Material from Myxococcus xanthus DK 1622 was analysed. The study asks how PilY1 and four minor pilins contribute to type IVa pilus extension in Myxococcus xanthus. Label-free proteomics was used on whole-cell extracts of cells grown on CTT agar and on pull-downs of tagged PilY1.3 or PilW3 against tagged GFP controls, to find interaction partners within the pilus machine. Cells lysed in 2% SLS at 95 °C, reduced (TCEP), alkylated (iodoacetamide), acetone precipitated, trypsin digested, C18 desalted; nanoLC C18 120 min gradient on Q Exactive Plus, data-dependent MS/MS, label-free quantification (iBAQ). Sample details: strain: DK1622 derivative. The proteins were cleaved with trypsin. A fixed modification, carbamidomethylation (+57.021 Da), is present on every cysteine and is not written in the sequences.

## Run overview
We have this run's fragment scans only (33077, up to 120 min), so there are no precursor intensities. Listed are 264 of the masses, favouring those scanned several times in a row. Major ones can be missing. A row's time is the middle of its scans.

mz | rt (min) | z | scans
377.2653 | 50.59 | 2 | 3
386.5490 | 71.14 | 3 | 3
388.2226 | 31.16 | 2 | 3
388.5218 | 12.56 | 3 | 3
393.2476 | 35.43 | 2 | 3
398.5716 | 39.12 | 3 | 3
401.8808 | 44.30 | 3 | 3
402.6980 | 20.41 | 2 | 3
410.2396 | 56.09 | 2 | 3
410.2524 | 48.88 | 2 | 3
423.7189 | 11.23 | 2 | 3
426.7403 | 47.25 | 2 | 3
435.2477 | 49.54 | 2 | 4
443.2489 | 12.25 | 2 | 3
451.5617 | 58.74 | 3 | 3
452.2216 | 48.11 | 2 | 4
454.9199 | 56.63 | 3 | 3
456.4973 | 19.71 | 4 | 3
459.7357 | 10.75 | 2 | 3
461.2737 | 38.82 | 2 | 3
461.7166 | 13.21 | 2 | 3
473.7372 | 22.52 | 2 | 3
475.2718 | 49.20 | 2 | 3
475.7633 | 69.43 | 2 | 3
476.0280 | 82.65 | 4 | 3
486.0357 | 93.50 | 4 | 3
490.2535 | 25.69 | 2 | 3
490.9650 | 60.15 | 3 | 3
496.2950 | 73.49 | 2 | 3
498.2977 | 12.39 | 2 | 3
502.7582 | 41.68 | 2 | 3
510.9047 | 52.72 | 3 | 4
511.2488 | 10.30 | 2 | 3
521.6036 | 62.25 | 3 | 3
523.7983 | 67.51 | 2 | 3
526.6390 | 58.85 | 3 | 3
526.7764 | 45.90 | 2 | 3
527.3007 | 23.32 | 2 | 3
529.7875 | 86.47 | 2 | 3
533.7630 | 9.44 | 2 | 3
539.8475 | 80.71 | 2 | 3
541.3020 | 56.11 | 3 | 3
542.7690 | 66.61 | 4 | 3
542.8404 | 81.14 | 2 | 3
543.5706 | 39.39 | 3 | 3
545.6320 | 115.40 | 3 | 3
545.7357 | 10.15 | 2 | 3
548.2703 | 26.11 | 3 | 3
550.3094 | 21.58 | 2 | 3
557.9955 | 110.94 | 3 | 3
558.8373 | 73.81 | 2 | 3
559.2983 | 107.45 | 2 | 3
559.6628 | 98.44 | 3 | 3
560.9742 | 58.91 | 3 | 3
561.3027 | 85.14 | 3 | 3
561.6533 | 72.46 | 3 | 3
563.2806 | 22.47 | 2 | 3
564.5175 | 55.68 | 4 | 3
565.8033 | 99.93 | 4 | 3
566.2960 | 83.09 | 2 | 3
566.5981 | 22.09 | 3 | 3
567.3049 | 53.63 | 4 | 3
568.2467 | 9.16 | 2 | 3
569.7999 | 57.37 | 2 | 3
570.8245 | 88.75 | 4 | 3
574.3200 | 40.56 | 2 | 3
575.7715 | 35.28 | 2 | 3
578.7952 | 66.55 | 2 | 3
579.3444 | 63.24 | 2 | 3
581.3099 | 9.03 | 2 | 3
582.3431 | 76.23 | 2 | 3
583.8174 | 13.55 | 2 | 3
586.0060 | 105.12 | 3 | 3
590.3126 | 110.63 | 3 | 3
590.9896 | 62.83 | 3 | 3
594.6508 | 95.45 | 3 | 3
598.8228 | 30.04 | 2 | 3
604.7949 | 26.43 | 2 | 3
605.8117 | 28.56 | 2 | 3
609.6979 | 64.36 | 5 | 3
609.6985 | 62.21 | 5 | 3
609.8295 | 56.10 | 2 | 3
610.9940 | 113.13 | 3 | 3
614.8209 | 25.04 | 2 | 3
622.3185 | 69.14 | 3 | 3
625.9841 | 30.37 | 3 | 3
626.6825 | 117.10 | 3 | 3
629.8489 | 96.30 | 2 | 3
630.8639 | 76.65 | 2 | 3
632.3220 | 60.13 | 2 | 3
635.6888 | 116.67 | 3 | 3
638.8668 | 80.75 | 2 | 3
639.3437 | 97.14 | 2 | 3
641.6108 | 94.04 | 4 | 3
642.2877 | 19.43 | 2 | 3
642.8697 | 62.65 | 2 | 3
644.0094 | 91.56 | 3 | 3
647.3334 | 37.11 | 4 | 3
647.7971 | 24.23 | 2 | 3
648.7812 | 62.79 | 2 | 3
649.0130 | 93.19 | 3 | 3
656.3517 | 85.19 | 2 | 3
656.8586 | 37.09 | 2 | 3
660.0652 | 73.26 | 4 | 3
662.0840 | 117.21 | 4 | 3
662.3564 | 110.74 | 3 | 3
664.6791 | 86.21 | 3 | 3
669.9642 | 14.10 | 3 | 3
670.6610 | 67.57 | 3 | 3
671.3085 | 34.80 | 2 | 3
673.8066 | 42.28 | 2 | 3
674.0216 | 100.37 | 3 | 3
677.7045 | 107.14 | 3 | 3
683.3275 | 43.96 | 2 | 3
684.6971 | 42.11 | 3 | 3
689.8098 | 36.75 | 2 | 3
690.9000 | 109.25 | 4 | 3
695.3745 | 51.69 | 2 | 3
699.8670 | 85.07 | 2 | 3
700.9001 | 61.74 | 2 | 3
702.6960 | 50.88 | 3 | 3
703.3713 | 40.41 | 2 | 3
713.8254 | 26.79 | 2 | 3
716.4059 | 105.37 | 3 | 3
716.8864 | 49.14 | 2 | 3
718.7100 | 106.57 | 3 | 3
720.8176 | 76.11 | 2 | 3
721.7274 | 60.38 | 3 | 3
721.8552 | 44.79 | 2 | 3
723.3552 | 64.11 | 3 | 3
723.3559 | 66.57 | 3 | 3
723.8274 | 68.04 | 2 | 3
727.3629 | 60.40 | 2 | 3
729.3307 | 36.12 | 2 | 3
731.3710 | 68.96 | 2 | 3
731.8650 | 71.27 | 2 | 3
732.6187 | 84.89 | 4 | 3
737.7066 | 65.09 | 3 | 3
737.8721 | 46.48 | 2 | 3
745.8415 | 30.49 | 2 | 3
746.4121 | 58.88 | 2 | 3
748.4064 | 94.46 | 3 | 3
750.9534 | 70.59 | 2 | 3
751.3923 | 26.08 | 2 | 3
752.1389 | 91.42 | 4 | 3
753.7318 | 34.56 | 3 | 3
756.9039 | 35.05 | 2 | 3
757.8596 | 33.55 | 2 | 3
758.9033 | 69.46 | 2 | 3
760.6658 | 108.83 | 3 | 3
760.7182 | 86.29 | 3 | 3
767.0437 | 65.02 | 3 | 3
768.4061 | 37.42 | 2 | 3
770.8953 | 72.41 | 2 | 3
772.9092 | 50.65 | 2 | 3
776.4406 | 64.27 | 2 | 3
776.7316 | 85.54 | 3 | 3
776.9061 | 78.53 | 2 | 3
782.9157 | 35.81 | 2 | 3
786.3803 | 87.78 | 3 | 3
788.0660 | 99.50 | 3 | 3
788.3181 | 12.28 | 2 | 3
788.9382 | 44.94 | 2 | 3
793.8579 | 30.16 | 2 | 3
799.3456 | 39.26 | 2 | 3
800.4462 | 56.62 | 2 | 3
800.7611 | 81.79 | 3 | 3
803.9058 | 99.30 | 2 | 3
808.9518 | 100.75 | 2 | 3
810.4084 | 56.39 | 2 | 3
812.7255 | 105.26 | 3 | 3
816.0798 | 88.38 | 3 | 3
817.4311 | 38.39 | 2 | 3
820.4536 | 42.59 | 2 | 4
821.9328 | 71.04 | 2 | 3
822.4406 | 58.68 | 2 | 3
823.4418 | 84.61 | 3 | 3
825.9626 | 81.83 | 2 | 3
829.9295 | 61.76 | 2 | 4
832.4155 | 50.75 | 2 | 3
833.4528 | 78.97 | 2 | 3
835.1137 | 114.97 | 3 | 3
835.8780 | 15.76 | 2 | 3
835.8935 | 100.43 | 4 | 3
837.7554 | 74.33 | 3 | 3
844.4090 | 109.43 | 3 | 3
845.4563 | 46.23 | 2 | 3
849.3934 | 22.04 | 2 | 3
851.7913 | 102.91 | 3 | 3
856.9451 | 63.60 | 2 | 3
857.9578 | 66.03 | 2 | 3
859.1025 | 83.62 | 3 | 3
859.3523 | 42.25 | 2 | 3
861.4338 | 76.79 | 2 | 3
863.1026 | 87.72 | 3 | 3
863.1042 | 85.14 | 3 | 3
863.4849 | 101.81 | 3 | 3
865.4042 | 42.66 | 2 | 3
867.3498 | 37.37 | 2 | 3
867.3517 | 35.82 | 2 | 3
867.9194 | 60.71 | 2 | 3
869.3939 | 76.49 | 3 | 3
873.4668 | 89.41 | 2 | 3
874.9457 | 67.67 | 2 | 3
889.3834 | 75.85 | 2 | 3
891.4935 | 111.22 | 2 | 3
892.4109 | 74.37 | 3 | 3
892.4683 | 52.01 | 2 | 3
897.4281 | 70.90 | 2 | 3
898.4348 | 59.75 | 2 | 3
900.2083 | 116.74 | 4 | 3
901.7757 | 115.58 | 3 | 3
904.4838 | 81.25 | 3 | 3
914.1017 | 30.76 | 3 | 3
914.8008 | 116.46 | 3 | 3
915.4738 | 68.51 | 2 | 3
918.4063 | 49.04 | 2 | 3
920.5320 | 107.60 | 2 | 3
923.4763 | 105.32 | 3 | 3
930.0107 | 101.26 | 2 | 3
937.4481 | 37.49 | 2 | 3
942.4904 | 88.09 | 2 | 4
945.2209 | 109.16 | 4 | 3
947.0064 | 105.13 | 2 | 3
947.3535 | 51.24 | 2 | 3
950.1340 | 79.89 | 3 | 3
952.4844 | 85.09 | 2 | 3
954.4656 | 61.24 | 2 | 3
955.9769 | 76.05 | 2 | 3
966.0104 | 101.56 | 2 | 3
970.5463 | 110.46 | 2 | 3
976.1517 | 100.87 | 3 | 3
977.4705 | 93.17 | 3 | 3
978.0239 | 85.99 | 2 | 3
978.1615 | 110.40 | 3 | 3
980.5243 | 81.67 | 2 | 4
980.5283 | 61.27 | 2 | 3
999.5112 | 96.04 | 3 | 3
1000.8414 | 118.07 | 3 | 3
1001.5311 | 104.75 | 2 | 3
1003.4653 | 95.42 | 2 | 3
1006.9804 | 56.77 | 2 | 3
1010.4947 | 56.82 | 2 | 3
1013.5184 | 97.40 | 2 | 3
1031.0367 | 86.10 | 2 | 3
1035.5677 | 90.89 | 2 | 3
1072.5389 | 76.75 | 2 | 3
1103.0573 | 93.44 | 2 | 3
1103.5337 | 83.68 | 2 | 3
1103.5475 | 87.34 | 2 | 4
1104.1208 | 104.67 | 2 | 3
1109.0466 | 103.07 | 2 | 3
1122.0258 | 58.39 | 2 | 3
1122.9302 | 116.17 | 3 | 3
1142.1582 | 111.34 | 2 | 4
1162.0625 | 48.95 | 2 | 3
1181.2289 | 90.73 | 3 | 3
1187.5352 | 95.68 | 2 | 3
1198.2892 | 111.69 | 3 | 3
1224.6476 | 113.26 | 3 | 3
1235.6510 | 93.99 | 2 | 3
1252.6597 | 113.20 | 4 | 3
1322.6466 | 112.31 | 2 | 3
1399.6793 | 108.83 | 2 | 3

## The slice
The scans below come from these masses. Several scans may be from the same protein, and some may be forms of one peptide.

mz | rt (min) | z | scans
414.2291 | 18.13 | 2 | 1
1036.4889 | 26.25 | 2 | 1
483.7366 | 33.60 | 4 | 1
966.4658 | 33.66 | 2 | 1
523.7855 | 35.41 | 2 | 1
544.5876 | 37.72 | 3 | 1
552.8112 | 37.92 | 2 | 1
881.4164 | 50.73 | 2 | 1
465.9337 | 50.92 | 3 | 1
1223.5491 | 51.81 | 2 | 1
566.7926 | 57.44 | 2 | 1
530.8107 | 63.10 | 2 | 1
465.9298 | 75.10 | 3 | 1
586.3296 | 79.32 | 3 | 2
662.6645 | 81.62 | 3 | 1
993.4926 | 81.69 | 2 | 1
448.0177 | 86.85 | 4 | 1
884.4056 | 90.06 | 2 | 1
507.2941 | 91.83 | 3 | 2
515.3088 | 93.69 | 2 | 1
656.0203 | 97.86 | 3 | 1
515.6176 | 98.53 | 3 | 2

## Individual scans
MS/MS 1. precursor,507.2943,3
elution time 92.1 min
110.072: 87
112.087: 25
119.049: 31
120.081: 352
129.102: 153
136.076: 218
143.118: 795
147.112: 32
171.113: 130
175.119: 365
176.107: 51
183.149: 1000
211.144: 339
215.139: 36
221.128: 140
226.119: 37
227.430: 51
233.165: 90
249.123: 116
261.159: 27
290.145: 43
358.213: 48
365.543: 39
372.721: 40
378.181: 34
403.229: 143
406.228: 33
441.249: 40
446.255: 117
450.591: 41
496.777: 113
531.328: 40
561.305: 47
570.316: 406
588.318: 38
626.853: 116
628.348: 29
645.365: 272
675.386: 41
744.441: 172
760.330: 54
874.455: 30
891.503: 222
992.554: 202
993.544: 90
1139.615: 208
Proposed sequence: GIPIFTFVNKLDR
Match confidence: near certain
Identified fragments: 112.09 imm(R-NH3), 120.08 imm(F), 143.12 a2, 171.11 b2, 175.12 y1, 183.15 internal IP-CO, 211.14 internal IP, 221.13 internal FT-CO, 233.17 internal IF-CO, 249.12 internal FT, 261.16 internal IF, 290.15 y2, 358.21 internal PIF, 372.72 y6++, 403.23 y3, 446.26 y7++, 450.59 y11+++, 496.78 y8++, 531.33 y4, 561.31 y9-H2O++, 570.32 y9++, 626.85 y10++, 628.35 y5-NH3, 645.37 y5, 675.39 y11++, 744.44 y6, 891.50 y7, 992.55 y8, 1139.62 y9

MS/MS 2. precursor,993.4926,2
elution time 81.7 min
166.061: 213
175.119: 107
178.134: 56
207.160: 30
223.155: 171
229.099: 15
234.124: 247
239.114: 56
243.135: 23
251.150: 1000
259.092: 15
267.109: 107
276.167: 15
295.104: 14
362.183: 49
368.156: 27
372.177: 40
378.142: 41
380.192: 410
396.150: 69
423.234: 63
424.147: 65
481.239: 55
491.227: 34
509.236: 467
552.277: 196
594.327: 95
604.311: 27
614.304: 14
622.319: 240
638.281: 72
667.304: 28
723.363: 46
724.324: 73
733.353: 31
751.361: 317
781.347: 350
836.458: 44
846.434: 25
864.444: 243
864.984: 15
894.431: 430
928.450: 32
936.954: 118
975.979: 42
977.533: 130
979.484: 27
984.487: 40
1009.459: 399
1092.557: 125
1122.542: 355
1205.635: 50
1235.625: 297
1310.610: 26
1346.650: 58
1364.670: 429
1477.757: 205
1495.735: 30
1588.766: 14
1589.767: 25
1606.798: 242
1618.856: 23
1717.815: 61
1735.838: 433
Proposed sequence: LHEEIELLDIGGDEFTR
Match confidence: near certain
Identified fragments: 175.12 y1, 223.16 a2, 239.11 internal HE-CO, 243.14 internal EI, 251.15 b2, 259.09 internal EE, 267.11 internal HE, 276.17 y2, 362.18 b3-H2O, 372.18 internal EEI, 378.14 internal HEE-H2O, 380.19 b3, 396.15 internal HEE, 423.23 y3, 481.24 a4, 491.23 b4-H2O, 509.24 b4, 552.28 y4, 594.33 a5, 604.31 b5-H2O, 622.32 b5, 667.30 y5, 723.36 a6, 724.32 y6, 733.35 b6-H2O, 751.36 b6, 781.35 y7, 846.43 b7-H2O, 864.44 b7, 894.43 y8, 936.95 y16++, 977.53 b8, 984.49 precursor-H2O++, 1009.46 y9, 1092.56 b9, 1122.54 y10, 1205.64 b10, 1235.63 y11, 1346.65 y12-H2O, 1364.67 y12, 1477.76 y13, 1589.77 y14-NH3, 1606.80 y14, 1717.82 y15-H2O, 1735.84 y15

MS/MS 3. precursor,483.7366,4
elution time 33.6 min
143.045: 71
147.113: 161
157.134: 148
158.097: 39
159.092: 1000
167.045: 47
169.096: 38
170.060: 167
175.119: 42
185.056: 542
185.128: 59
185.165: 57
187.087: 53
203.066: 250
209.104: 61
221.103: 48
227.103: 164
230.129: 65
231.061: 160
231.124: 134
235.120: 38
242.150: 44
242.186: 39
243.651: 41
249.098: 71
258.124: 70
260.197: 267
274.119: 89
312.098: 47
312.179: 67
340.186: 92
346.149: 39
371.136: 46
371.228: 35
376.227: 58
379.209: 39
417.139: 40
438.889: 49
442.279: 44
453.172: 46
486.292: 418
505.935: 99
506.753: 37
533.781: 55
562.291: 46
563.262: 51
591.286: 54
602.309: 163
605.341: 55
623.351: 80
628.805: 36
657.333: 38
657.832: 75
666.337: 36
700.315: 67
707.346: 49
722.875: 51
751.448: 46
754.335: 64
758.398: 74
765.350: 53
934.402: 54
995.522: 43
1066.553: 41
Proposed sequence: DDWALQHAEDKHPELK
Match confidence: near certain
Identified fragments: 147.11 y1, 157.13 internal AL-CO, 159.09 imm(W), 185.13 internal AL, 203.07 a2, 209.10 internal HA, 227.10 internal PE, 230.13 internal WA-CO, 231.06 b2, 235.12 internal HP, 242.15 internal LQ, 242.19 y2-H2O, 243.65 y4++, 258.12 internal WA, 260.20 y2, 312.18 y5++, 340.19 internal PEL, 371.23 y3-H2O, 376.23 y6++, 379.21 internal LQH, 417.14 b3, 453.17 internal HAED, 486.29 y4, 505.94 y13+++, 533.78 y9++, 602.31 y10++, 605.34 y5-H2O, 623.35 y5, 657.33 y11-H2O++, 657.83 y11-NH3++, 666.34 y11++, 722.88 y12++, 751.45 y6, 758.40 y13++, 995.52 y8, 1066.55 y9

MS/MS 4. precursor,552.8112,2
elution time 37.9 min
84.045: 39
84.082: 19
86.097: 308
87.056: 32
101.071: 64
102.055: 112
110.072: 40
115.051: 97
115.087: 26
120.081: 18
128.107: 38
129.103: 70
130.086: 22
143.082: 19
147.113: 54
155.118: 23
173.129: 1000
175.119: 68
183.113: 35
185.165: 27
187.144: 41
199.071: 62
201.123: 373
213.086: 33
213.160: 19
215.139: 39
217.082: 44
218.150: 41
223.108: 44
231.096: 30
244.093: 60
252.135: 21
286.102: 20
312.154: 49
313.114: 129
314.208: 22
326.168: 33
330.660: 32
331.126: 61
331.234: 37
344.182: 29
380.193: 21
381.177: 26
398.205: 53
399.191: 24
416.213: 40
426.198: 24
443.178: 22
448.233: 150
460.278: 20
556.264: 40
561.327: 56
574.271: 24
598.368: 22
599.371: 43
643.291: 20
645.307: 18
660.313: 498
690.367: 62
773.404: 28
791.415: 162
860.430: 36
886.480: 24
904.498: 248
Proposed sequence: TVLTETELAK
Match confidence: near certain
Identified fragments: 84.05 imm(E-H2O), 84.08 imm(K-NH3), 86.10 imm(L/I), 102.06 imm(E), 129.10 y1-H2O, 130.09 y1-NH3, 147.11 y1, 173.13 a2, 183.11 b2-H2O, 185.17 internal VL-CO, 187.14 internal LT-CO, 201.12 b2, 213.09 internal TE-H2O, 213.16 internal VL, 215.14 internal LT, 218.15 y2, 231.10 internal TE, 314.21 b3, 326.17 internal LTE-H2O, 331.23 y3, 344.18 internal LTE, 460.28 y4, 561.33 y5, 690.37 y6, 773.40 y7-H2O, 791.42 y7, 886.48 y8-H2O, 904.50 y8

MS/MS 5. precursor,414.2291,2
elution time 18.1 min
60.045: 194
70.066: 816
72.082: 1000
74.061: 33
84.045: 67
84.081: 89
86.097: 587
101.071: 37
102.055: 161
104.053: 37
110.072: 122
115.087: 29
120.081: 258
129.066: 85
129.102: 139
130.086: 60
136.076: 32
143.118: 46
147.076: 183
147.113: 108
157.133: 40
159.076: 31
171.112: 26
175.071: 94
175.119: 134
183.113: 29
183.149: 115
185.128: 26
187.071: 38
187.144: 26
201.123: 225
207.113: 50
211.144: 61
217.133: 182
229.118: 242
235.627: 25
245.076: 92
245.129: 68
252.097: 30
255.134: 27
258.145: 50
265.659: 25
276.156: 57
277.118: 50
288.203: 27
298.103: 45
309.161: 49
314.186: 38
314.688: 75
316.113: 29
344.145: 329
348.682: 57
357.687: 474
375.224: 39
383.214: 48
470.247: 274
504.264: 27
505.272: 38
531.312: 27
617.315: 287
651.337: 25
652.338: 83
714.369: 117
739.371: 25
Proposed sequence: LPFSHAR
Match confidence: near certain
Identified fragments: 60.05 imm(S), 70.07 imm(P), 86.10 imm(L/I), 110.07 imm(H), 120.08 imm(F), 175.12 y1, 183.15 a2, 211.14 b2, 217.13 internal PF-CO, 235.63 y4++, 245.13 internal PF, 309.16 y5++, 348.68 y6-H2O++, 357.69 y6++, 383.21 y3, 470.25 y4, 617.32 y5, 714.37 y6

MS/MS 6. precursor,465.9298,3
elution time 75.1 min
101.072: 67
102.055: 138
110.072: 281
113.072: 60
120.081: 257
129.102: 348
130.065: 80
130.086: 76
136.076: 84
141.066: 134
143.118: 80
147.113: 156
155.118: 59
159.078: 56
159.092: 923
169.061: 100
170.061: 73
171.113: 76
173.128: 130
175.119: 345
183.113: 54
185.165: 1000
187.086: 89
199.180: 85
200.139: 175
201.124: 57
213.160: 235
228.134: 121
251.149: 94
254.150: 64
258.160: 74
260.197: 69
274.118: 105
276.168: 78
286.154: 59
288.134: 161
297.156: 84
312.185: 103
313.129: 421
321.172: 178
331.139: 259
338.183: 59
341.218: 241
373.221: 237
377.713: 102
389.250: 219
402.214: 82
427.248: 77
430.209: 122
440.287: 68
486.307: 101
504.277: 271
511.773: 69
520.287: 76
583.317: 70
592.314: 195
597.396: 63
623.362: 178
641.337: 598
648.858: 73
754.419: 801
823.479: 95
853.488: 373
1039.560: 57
Proposed sequence: VLGSWVLHDLTR
Match confidence: near certain
Identified fragments: 110.07 imm(H), 143.12 internal LG-CO, 159.09 imm(W), 171.11 internal LG, 175.12 y1, 185.17 a2, 213.16 b2, 251.15 internal LH, 258.16 internal WV-CO, 274.12 internal SW, 276.17 y2, 286.15 internal WV, 313.13 internal GSW-H2O, 321.17 y5++, 331.14 internal GSW, 377.71 y6++, 389.25 y3, 427.25 y7++, 430.21 internal GSWV, 504.28 y4, 511.77 y8-NH3++, 520.29 y8++, 592.31 y10++, 641.34 y5, 648.86 y11++, 754.42 y6, 853.49 y7, 1039.56 y8
Probable second peptide in the scan: NLLVPGVEGGVTVHIPTR, 4+, precursor 465.27. Ions: 228.13 b2, 341.22 b3, 373.22 y3, 440.29 b4, 486.31 y4, 623.36 y5, 823.48 y7

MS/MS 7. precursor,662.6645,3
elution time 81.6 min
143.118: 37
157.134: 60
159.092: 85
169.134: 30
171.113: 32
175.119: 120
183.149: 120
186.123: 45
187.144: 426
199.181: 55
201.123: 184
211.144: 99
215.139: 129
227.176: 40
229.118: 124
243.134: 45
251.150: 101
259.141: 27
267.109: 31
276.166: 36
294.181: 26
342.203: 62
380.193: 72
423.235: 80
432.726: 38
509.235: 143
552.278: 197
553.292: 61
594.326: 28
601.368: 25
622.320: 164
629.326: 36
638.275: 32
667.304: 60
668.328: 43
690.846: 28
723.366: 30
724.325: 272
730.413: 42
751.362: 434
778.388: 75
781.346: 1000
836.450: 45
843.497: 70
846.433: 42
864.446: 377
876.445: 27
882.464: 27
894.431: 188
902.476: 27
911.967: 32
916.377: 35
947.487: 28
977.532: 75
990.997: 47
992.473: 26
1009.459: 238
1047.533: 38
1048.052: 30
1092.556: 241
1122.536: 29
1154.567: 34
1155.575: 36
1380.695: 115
Same neutral mass as scan 2, at another charge and at about the same time. Recurring here: scan 2's y3, y4, y5, y6, y7, y8, y9 and y10.
Proposed sequence: LHEEIELLDIGGDEFTR
Match confidence: near certain
Identified fragments: 143.12 internal IG-CO, 171.11 internal IG, 175.12 y1, 199.18 internal LL-CO, 201.12 internal LD-CO, 215.14 internal EI-CO, 227.18 internal LL, 229.12 internal LD, 243.13 internal EI, 251.15 b2, 259.14 y2-NH3, 267.11 internal HE, 276.17 y2, 342.20 internal LLD, 380.19 b3, 423.24 y3, 432.73 b7++, 509.24 b4, 552.28 y4, 594.33 a5, 622.32 b5, 667.30 y5, 723.37 a6, 724.33 y6, 751.36 b6, 781.35 y7, 836.45 a7, 846.43 b7-H2O, 864.45 b7, 894.43 y8, 977.53 b8, 1009.46 y9, 1092.56 b9, 1122.54 y10

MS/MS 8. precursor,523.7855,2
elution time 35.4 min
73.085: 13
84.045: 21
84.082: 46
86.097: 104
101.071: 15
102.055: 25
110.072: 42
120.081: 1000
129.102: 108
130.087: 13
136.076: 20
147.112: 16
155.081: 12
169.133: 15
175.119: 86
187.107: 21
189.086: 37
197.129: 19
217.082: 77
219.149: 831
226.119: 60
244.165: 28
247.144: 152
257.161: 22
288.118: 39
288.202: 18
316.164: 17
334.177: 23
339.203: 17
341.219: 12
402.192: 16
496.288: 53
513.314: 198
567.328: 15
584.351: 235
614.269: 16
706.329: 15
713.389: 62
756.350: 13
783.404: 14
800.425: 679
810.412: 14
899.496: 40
Proposed sequence: FVSEAPQLR
Match confidence: near certain
Identified fragments: 84.05 imm(E-H2O), 86.10 imm(L/I), 101.07 imm(Q), 102.06 imm(E), 120.08 imm(F), 175.12 y1, 187.11 internal VS, 189.09 internal SE-CO, 217.08 internal SE, 219.15 a2, 226.12 internal PQ, 247.14 b2, 257.16 y4++, 288.12 internal SEA, 288.20 y2, 316.16 b3-H2O, 334.18 b3, 339.20 internal PQL, 496.29 y4-NH3, 513.31 y4, 567.33 y5-NH3, 584.35 y5, 713.39 y6, 783.40 y7-NH3, 800.43 y7, 899.50 y8

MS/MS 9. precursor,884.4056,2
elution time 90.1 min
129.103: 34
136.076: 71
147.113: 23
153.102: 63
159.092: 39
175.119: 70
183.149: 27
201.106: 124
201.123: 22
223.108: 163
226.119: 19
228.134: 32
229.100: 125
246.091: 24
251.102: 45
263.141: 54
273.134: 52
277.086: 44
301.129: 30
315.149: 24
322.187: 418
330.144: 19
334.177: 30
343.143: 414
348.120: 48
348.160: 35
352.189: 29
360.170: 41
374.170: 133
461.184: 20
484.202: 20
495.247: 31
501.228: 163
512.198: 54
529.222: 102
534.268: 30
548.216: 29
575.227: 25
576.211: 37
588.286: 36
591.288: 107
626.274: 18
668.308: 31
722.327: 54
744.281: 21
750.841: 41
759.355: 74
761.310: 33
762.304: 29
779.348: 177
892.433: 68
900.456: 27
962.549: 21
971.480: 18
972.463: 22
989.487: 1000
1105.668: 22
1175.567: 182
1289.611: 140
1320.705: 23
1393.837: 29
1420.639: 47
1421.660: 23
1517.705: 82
Proposed sequence: SYPMNWPIGMGPDFR
Match confidence: near certain
Identified fragments: 136.08 imm(Y), 159.09 imm(W), 175.12 y1, 201.11 internal PM-CO, 223.11 a2, 229.10 internal PM, 246.09 internal MN, 251.10 b2, 273.13 internal NW-CO, 301.13 internal NW, 322.19 y2, 330.14 b3-H2O, 343.14 internal PMN, 348.16 b3, 461.18 b4-H2O, 495.25 y9++, 529.22 internal PMNW, 534.27 y4, 575.23 b5-H2O, 576.21 b5-NH3, 588.29 y10++, 591.29 y5, 626.27 internal PMNWP, 722.33 y6, 750.84 y13-NH3++, 759.36 y13++, 761.31 b6-H2O, 779.35 y7, 892.43 y8, 971.48 y9-H2O, 972.46 y9-NH3, 989.49 y9, 1175.57 y10, 1289.61 y11, 1420.64 y12, 1517.71 y13

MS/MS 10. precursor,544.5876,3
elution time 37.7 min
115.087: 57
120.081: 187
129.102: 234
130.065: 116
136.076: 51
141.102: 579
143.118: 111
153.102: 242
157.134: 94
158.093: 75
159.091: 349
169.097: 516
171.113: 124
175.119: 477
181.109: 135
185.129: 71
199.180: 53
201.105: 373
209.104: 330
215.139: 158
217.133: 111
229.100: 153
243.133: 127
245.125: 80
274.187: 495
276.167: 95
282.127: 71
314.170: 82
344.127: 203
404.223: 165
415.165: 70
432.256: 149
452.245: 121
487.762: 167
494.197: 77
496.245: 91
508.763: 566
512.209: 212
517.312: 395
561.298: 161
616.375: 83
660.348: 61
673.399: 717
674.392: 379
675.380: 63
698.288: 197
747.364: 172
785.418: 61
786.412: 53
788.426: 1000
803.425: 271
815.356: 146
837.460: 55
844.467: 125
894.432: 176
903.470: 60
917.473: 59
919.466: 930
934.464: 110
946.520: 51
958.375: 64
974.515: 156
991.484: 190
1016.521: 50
Proposed sequence: HATSDWMELEKER
Match confidence: near certain
Identified fragments: 158.09 y1-NH3, 159.09 imm(W), 175.12 y1, 181.11 a2, 209.10 b2, 415.17 b7++, 432.26 y3, 494.20 b5-H2O, 512.21 b5, 561.30 y4, 698.29 b6, 785.42 y6-H2O, 803.43 y6, 934.46 y7, 958.38 b8

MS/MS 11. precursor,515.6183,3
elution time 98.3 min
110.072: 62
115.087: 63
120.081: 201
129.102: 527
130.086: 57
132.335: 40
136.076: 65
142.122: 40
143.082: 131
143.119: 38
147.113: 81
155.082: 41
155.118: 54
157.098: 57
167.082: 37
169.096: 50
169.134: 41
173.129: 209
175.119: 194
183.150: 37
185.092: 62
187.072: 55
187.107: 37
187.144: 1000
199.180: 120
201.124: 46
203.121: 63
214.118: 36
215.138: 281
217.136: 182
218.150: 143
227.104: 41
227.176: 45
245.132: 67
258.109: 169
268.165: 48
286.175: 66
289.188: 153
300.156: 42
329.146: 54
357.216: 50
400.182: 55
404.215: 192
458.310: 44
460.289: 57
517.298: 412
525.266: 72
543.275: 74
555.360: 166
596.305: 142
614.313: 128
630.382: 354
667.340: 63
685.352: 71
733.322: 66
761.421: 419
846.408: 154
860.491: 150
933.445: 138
Proposed sequence: TLAAADAAVMLIDAAK
Match confidence: near certain
Identified fragments: 115.09 internal AA-CO, 129.10 y1-H2O, 130.09 y1-NH3, 143.08 internal AA, 147.11 y1, 187.07 internal AD, 187.14 a2, 199.18 internal LI-CO, 201.12 y2-NH3, 214.12 internal AAA, 215.14 b2, 217.14 internal ML-CO, 218.15 y2, 227.18 internal LI, 245.13 internal ML, 258.11 internal AAD, 268.17 b3-H2O, 286.18 b3, 289.19 y3, 300.16 internal IDA, 329.15 internal AAAD, 357.22 b4, 404.22 y4, 517.30 y5, 525.27 b6-H2O, 543.28 b6, 596.31 b7-H2O, 614.31 b7, 630.38 y6, 667.34 b8-H2O, 685.35 b8, 761.42 y7, 860.49 y8

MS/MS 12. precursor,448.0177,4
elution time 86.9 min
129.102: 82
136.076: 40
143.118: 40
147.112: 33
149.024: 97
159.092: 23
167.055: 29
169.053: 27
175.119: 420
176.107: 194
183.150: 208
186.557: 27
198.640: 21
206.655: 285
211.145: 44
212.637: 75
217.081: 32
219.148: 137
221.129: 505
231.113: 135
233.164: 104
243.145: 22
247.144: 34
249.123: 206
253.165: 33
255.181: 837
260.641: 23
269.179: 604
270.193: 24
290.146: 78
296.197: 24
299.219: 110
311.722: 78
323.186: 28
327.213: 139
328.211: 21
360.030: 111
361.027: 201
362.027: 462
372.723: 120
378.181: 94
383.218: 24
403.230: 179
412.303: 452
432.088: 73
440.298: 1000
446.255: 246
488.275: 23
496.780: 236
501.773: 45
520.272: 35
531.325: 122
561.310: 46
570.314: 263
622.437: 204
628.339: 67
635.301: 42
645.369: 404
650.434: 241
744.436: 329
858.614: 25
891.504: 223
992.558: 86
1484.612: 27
Relative to scan 1, the neutral mass is about 269.18 Da heavier. Shared peaks include that scan's y5, y6, y6++, y7, y7++, y8, y8++ and y9++. Moved by the same mass: scan 1's b2 to 440.30 (b4 here).
Proposed sequence: LRGIPIFTFVNKLDR
Match confidence: near certain
Identified fragments: 175.12 y1, 183.15 internal IP-CO, 211.15 internal IP, 219.15 internal FV-CO, 221.13 internal FT-CO, 231.11 internal FT-H2O, 243.15 internal NK, 247.14 internal FV, 249.12 internal FT, 253.17 b2-NH3, 269.18 b5++, 270.19 b2, 290.15 y2, 299.22 a3, 323.19 y5++, 327.21 b3, 372.72 y6++, 403.23 y3, 412.30 a4, 440.30 b4, 446.26 y7++, 496.78 y8++, 531.33 y4, 561.31 y9-H2O++, 570.31 y9++, 622.44 a6, 628.34 y5-NH3, 645.37 y5, 650.43 b6, 744.44 y6, 891.50 y7, 992.56 y8

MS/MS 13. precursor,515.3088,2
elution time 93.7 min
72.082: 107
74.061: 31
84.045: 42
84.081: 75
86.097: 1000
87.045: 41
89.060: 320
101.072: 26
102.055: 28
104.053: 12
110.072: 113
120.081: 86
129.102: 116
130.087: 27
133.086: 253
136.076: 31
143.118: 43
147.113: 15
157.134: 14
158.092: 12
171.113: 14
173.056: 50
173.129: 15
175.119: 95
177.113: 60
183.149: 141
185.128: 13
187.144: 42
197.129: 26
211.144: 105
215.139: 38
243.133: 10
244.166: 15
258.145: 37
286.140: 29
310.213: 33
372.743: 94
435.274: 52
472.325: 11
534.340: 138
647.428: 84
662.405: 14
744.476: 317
Proposed sequence: DGLPLVLFR
Match confidence: near certain
Identified fragments: 72.08 imm(V), 86.10 imm(L/I), 120.08 imm(F), 143.12 internal GL-CO, 158.09 y1-NH3, 171.11 internal GL, 173.06 b2, 175.12 y1, 183.15 internal LP-CO, 211.14 internal LP, 258.15 a3, 286.14 b3, 310.21 internal PLV, 372.74 y6++, 435.27 y3, 534.34 y4, 647.43 y5, 744.48 y6

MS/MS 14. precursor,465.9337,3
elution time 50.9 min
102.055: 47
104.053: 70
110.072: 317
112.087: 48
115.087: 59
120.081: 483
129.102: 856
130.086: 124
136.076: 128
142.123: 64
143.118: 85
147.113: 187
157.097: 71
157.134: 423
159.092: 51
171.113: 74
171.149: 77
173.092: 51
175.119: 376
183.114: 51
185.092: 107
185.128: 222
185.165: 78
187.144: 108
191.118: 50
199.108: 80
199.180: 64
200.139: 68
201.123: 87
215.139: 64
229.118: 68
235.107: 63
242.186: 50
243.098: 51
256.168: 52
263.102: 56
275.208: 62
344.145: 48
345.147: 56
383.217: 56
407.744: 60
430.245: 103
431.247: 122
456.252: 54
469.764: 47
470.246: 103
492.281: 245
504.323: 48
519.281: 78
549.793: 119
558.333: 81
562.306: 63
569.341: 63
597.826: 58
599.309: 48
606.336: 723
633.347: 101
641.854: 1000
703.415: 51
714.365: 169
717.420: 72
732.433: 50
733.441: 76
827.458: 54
Relative to scan 5, this peptide measures about 568.34 Da heavier. Recurring here: scan 5's y1, y3, y4 and y6. Shifted by that mass, divided by the ion's charge: scan 5's y6++ to 641.85 (y11++ here).
Proposed sequence: IALDRLPFSHAR
Match confidence: near certain
Identified fragments: 110.07 imm(H), 112.09 imm(R-NH3), 120.08 imm(F), 157.13 a2, 175.12 y1, 185.13 b2, 201.12 internal LD-CO, 229.12 internal LD, 235.11 internal FS, 383.22 y3, 470.25 y4, 492.28 y8++, 549.79 y9++, 569.34 b5, 597.83 y10-NH3++, 599.31 y5-H2O, 606.34 y10++, 633.35 y11-NH3++, 641.85 y11++, 714.37 y6, 827.46 y7

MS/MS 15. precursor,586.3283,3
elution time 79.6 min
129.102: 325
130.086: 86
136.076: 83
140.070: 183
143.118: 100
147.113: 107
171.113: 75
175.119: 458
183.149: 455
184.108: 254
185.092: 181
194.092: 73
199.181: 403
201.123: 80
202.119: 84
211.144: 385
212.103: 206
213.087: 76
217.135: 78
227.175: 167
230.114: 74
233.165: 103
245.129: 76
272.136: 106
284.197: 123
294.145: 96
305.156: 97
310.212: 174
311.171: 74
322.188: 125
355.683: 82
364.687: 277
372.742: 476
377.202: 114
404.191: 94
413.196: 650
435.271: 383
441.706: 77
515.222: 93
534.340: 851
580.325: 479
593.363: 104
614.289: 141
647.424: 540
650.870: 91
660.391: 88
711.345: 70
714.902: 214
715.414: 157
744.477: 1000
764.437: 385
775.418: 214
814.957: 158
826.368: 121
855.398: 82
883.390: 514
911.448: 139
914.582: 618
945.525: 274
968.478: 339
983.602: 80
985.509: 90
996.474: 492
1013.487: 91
Relative to scan 13, the neutral mass is about 727.36 Da heavier. Shared peaks include scan 13's y1, y3, y4, y5, y6 and y6++.
Proposed sequence: QTVQDRDGLPLVLFR
Match confidence: near certain
Identified fragments: 143.12 internal GL-CO, 171.11 internal GL, 175.12 y1, 183.15 internal LP-CO, 201.12 internal TV, 202.12 a2, 211.14 internal LP, 212.10 b2-H2O, 213.09 b2-NH3, 230.11 b2, 272.14 internal DR, 310.21 internal PLV, 311.17 b3-H2O, 322.19 y2, 355.68 b6-H2O++, 364.69 b6++, 372.74 y6++, 413.20 b7-H2O++, 435.27 y3, 441.71 b8-H2O++, 515.22 internal QDRD, 534.34 y4, 580.33 precursor-H2O+++, 593.36 y10++, 647.42 y5, 650.87 y11++, 711.35 b6-NH3, 714.90 y12++, 744.48 y6, 764.44 y13++, 814.96 y14++, 826.37 b7-NH3, 883.39 b8-NH3, 914.58 y8, 996.47 b9-NH3

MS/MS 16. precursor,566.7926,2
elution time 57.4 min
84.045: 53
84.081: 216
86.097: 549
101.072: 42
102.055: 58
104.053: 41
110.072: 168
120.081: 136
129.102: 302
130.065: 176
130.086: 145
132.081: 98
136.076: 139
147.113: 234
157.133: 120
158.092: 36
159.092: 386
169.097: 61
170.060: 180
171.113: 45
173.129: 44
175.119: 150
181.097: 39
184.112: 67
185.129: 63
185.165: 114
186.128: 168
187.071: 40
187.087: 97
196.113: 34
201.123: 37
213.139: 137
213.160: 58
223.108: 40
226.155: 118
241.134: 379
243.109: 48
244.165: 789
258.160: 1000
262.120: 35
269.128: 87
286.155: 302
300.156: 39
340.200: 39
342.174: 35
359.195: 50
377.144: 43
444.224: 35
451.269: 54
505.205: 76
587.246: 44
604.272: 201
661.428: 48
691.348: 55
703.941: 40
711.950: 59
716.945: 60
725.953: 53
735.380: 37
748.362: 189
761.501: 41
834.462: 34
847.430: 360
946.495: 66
Proposed sequence: WVVGANFDPK
Match confidence: near certain
Identified fragments: 84.08 imm(K-NH3), 120.08 imm(F), 129.10 y1-H2O, 130.09 y1-NH3, 147.11 y1, 159.09 imm(W), 226.16 y2-H2O, 243.11 internal GAN, 244.17 y2, 258.16 a2, 262.12 internal NF, 286.16 b2, 342.17 internal VGAN, 359.20 y3, 377.14 internal NFD, 748.36 y7, 847.43 y8, 946.50 y9

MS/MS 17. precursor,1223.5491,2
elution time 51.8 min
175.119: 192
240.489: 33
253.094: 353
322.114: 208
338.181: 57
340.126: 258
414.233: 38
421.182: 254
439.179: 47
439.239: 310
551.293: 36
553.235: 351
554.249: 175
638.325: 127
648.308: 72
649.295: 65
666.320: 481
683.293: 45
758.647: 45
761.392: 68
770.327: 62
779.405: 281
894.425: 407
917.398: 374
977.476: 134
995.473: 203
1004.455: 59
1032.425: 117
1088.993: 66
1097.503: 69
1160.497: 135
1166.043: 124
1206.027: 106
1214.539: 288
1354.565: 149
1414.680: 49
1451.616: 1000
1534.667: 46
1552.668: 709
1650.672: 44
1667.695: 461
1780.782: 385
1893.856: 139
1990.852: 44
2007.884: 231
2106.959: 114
Proposed sequence: DHSVNLLDTPGHQDFSEDTYR
Match confidence: near certain
Identified fragments: 175.12 y1, 253.09 b2, 322.11 b3-H2O, 338.18 y2, 340.13 b3, 414.23 internal SVNL, 421.18 b4-H2O, 553.24 b5, 554.25 y4, 638.33 a6, 648.31 b6-H2O, 649.30 b6-NH3, 666.32 b6, 683.29 y5, 761.39 b7-H2O, 770.33 y6, 779.41 b7, 894.43 b8, 917.40 y7, 977.48 b9-H2O, 995.47 b9, 1004.46 b18++, 1032.43 y8, 1088.99 y19-NH3++, 1097.50 y19++, 1160.50 y9, 1166.04 y20++, 1214.54 precursor-H2O++, 1354.57 y11, 1414.68 b13, 1451.62 y12, 1534.67 y13-H2O, 1552.67 y13, 1650.67 y14-NH3, 1667.70 y14, 1780.78 y15, 1893.86 y16, 1990.85 b18-NH3, 2007.88 b18, 2106.96 y18

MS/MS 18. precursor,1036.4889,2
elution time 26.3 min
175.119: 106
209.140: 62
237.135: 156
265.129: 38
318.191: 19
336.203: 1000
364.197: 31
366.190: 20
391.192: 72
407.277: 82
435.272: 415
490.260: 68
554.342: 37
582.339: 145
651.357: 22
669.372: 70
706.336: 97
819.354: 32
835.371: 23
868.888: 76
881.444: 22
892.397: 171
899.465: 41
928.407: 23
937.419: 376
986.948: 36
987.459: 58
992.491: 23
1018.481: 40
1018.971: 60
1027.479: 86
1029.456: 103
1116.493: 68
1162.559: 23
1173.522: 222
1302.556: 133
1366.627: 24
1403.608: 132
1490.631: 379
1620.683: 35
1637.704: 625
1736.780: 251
Proposed sequence: VVHVFSTEGSHGESEVSER
Match confidence: near certain
Identified fragments: 175.12 y1, 209.14 internal VH-CO, 237.14 internal VH, 318.19 b3-H2O, 336.20 b3, 391.19 y3, 407.28 a4, 435.27 b4, 490.26 y4, 554.34 a5, 582.34 b5, 651.36 b6-H2O, 669.37 b6, 706.34 y6, 819.35 y15++, 835.37 y7, 868.89 y16++, 881.44 b8-H2O, 892.40 y8, 899.47 b8, 928.41 y17-H2O++, 937.42 y17++, 986.95 y18++, 1027.48 precursor-H2O++, 1029.46 y9, 1116.49 y10, 1162.56 b11-H2O, 1173.52 y11, 1302.56 y12, 1366.63 b13, 1403.61 y13, 1490.63 y14, 1620.68 y15-NH3, 1637.70 y15, 1736.78 y16

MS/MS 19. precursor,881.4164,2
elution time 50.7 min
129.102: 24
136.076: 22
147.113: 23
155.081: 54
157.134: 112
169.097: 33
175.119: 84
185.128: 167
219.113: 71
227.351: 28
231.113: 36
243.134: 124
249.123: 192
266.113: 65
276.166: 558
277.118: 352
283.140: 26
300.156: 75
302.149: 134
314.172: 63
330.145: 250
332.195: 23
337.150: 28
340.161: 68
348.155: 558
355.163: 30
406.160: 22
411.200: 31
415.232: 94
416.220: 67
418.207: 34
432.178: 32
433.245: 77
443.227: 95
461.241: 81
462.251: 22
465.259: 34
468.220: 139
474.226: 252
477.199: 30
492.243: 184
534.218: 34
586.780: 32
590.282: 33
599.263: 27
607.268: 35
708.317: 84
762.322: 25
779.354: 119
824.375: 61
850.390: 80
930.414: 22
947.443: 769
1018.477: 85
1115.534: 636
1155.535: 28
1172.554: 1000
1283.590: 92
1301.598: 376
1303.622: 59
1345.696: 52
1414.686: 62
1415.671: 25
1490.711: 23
Proposed sequence: EFALEGPAPAATDTDTR
Match confidence: near certain
Identified fragments: 155.08 internal GP, 157.13 internal AL-CO, 169.10 internal PA, 175.12 y1, 185.13 internal AL, 219.11 internal FA, 243.13 internal LE, 249.12 a2, 276.17 y2, 277.12 b2, 300.16 internal LEG, 314.17 internal ALE, 330.15 b3-H2O, 332.20 internal FAL, 348.16 b3, 355.16 internal EGPA, 433.25 a4, 443.23 b4-H2O, 461.24 b4, 474.23 y9++, 492.24 y4, 586.78 y12++, 590.28 b5, 607.27 y5, 708.32 y6, 762.32 y7-NH3, 779.35 y7, 850.39 y8, 930.41 y9-NH3, 947.44 y9, 1018.48 y10, 1115.53 y11, 1155.54 y12-NH3, 1172.55 y12, 1283.59 y13-H2O, 1301.60 y13, 1414.69 y14

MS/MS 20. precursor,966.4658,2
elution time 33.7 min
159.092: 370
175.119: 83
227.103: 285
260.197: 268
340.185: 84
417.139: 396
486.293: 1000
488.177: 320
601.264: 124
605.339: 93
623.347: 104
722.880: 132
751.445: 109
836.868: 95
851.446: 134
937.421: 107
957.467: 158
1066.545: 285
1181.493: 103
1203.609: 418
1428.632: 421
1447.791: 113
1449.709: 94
Same neutral mass as scan 3, in a different charge state and at about the same time. Shared peaks include scan 3's b3, y2, y4, y5, y6, y9 and y12++.
Proposed sequence: DDWALQHAEDKHPELK
Match confidence: near certain
Identified fragments: 159.09 imm(W), 227.10 internal PE, 260.20 y2, 340.19 internal PEL, 417.14 b3, 486.29 y4, 488.18 b4, 601.26 b5, 605.34 y5-H2O, 623.35 y5, 722.88 y12++, 751.45 y6, 836.87 b14++, 851.45 y14++, 937.42 b8, 957.47 precursor-H2O++, 1066.55 y9, 1181.49 b10, 1203.61 y10, 1428.63 b12-H2O

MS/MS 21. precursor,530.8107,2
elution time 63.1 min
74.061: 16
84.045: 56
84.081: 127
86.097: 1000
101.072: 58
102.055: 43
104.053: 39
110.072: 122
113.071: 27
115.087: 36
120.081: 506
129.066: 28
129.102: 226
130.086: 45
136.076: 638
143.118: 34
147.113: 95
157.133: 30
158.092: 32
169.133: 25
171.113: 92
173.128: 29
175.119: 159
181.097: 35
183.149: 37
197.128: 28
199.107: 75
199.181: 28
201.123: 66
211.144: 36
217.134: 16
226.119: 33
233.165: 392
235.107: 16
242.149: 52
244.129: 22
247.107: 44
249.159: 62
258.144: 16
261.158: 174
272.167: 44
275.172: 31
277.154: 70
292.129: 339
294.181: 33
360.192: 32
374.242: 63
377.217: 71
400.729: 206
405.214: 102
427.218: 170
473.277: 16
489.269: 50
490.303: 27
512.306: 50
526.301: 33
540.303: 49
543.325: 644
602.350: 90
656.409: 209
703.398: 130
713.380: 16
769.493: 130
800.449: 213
Proposed sequence: GAYLLPLSAR
Match confidence: near certain
Identified fragments: 86.10 imm(L/I), 101.07 a2, 129.07 b2, 136.08 imm(Y), 158.09 y1-NH3, 173.13 internal LS-CO, 175.12 y1, 183.15 internal LP-CO, 201.12 internal LS, 211.14 internal LP, 235.11 internal AY, 249.16 internal YL-CO, 272.17 y5++, 277.15 internal YL, 292.13 b3, 377.22 a4, 405.21 b4, 526.30 y5-NH3, 543.33 y5, 656.41 y6, 769.49 y7

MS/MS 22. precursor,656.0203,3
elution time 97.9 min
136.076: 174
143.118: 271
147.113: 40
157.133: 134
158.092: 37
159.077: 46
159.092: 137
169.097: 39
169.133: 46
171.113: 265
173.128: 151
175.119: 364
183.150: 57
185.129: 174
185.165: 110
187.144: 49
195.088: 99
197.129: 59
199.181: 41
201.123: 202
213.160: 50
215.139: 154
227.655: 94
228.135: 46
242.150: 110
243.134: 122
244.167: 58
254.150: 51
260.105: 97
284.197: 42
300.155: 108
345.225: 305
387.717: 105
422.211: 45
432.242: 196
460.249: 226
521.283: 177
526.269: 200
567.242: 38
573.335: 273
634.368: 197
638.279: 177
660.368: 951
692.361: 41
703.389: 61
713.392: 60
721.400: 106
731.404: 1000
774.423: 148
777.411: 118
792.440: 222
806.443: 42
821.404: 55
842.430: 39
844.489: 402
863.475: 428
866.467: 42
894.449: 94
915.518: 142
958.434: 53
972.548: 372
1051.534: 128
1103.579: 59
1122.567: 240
Proposed sequence: GHVQVLSAAMGALASIDAVR
Match confidence: near certain
Identified fragments: 143.12 internal AV-CO, 157.13 internal AL-CO, 158.09 y1-NH3, 159.08 internal SA, 171.11 internal AV, 173.13 internal LS-CO, 175.12 y1, 185.13 internal AL, 185.17 internal VL-CO, 195.09 b2, 201.12 internal LS, 213.16 internal VL, 228.14 internal VQ, 242.15 internal GAL, 260.11 internal AMG, 300.16 internal IDA, 345.23 y3, 387.72 b8-H2O++, 422.21 b4, 432.24 b9++, 460.25 y4, 521.28 b5, 526.27 b11++, 573.34 y5, 634.37 b6, 660.37 y6, 703.39 b7-H2O, 713.39 y7-H2O, 721.40 b7, 731.40 y7, 774.42 b8-H2O, 792.44 b8, 844.49 y8, 863.48 b9, 915.52 y9, 972.55 y10, 1051.53 b11, 1103.58 y11, 1122.57 b12

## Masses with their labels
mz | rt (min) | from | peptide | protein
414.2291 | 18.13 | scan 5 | LPFSHAR | prfC
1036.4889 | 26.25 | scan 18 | VVHVFSTEGSHGESEVSER | prfC
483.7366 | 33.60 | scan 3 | DDWALQHAEDKHPELK | prfC
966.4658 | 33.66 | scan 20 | DDWALQHAEDKHPELK | prfC
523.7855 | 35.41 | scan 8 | FVSEAPQLR | prfC
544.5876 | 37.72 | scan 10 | HATSDWMELEKER | prfC
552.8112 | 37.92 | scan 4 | TVLTETELAK | prfC
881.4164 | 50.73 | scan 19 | EFALEGPAPAATDTDTR | Polyketide synthase type I (Q1D3S6)
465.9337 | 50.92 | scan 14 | IALDRLPFSHAR | prfC
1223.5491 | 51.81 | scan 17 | DHSVNLLDTPGHQDFSEDTYR | prfC
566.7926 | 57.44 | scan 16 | WVVGANFDPK | prfC
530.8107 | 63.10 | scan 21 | GAYLLPLSAR | Polyketide synthase type I (Q1D3S6)
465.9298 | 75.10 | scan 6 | VLGSWVLHDLTR | Polyketide synthase type I (Q1D3S6)
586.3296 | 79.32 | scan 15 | QTVQDRDGLPLVLFR | prfC
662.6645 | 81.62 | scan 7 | LHEEIELLDIGGDEFTR | prfC
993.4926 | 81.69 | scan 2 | LHEEIELLDIGGDEFTR | prfC
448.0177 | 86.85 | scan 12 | LRGIPIFTFVNKLDR | prfC
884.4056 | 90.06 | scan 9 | SYPMNWPIGMGPDFR | prfC
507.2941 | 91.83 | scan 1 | GIPIFTFVNKLDR | prfC
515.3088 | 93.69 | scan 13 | DGLPLVLFR | prfC
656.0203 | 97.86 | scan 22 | GHVQVLSAAMGALASIDAVR | Polyketide synthase type I (Q1D3S6)
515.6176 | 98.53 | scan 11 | TLAAADAAVMLIDAAK | prfC

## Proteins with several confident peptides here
- Scans 1, 2, 3, 4, 5, 7, 8, 9, 10, 11, 12, 13, 14, 15, 16, 17, 18 and 20: 16 peptides of Peptide chain release factor 3 (prfC, Q1CZP6). These scans cover residues 53-65, 80-116, 131-145, 165-179, 188-206, 217-243, 463-484 and 493-532 of its 541 residues.
- Scans 6, 19, 21 and 22: 4 peptides of Polyketide synthase type I (MXAN_4529, Q1D3S6). These scans cover residues 475-484, 542-558, 1043-1062 and 1571-1582 of its 1862 residues.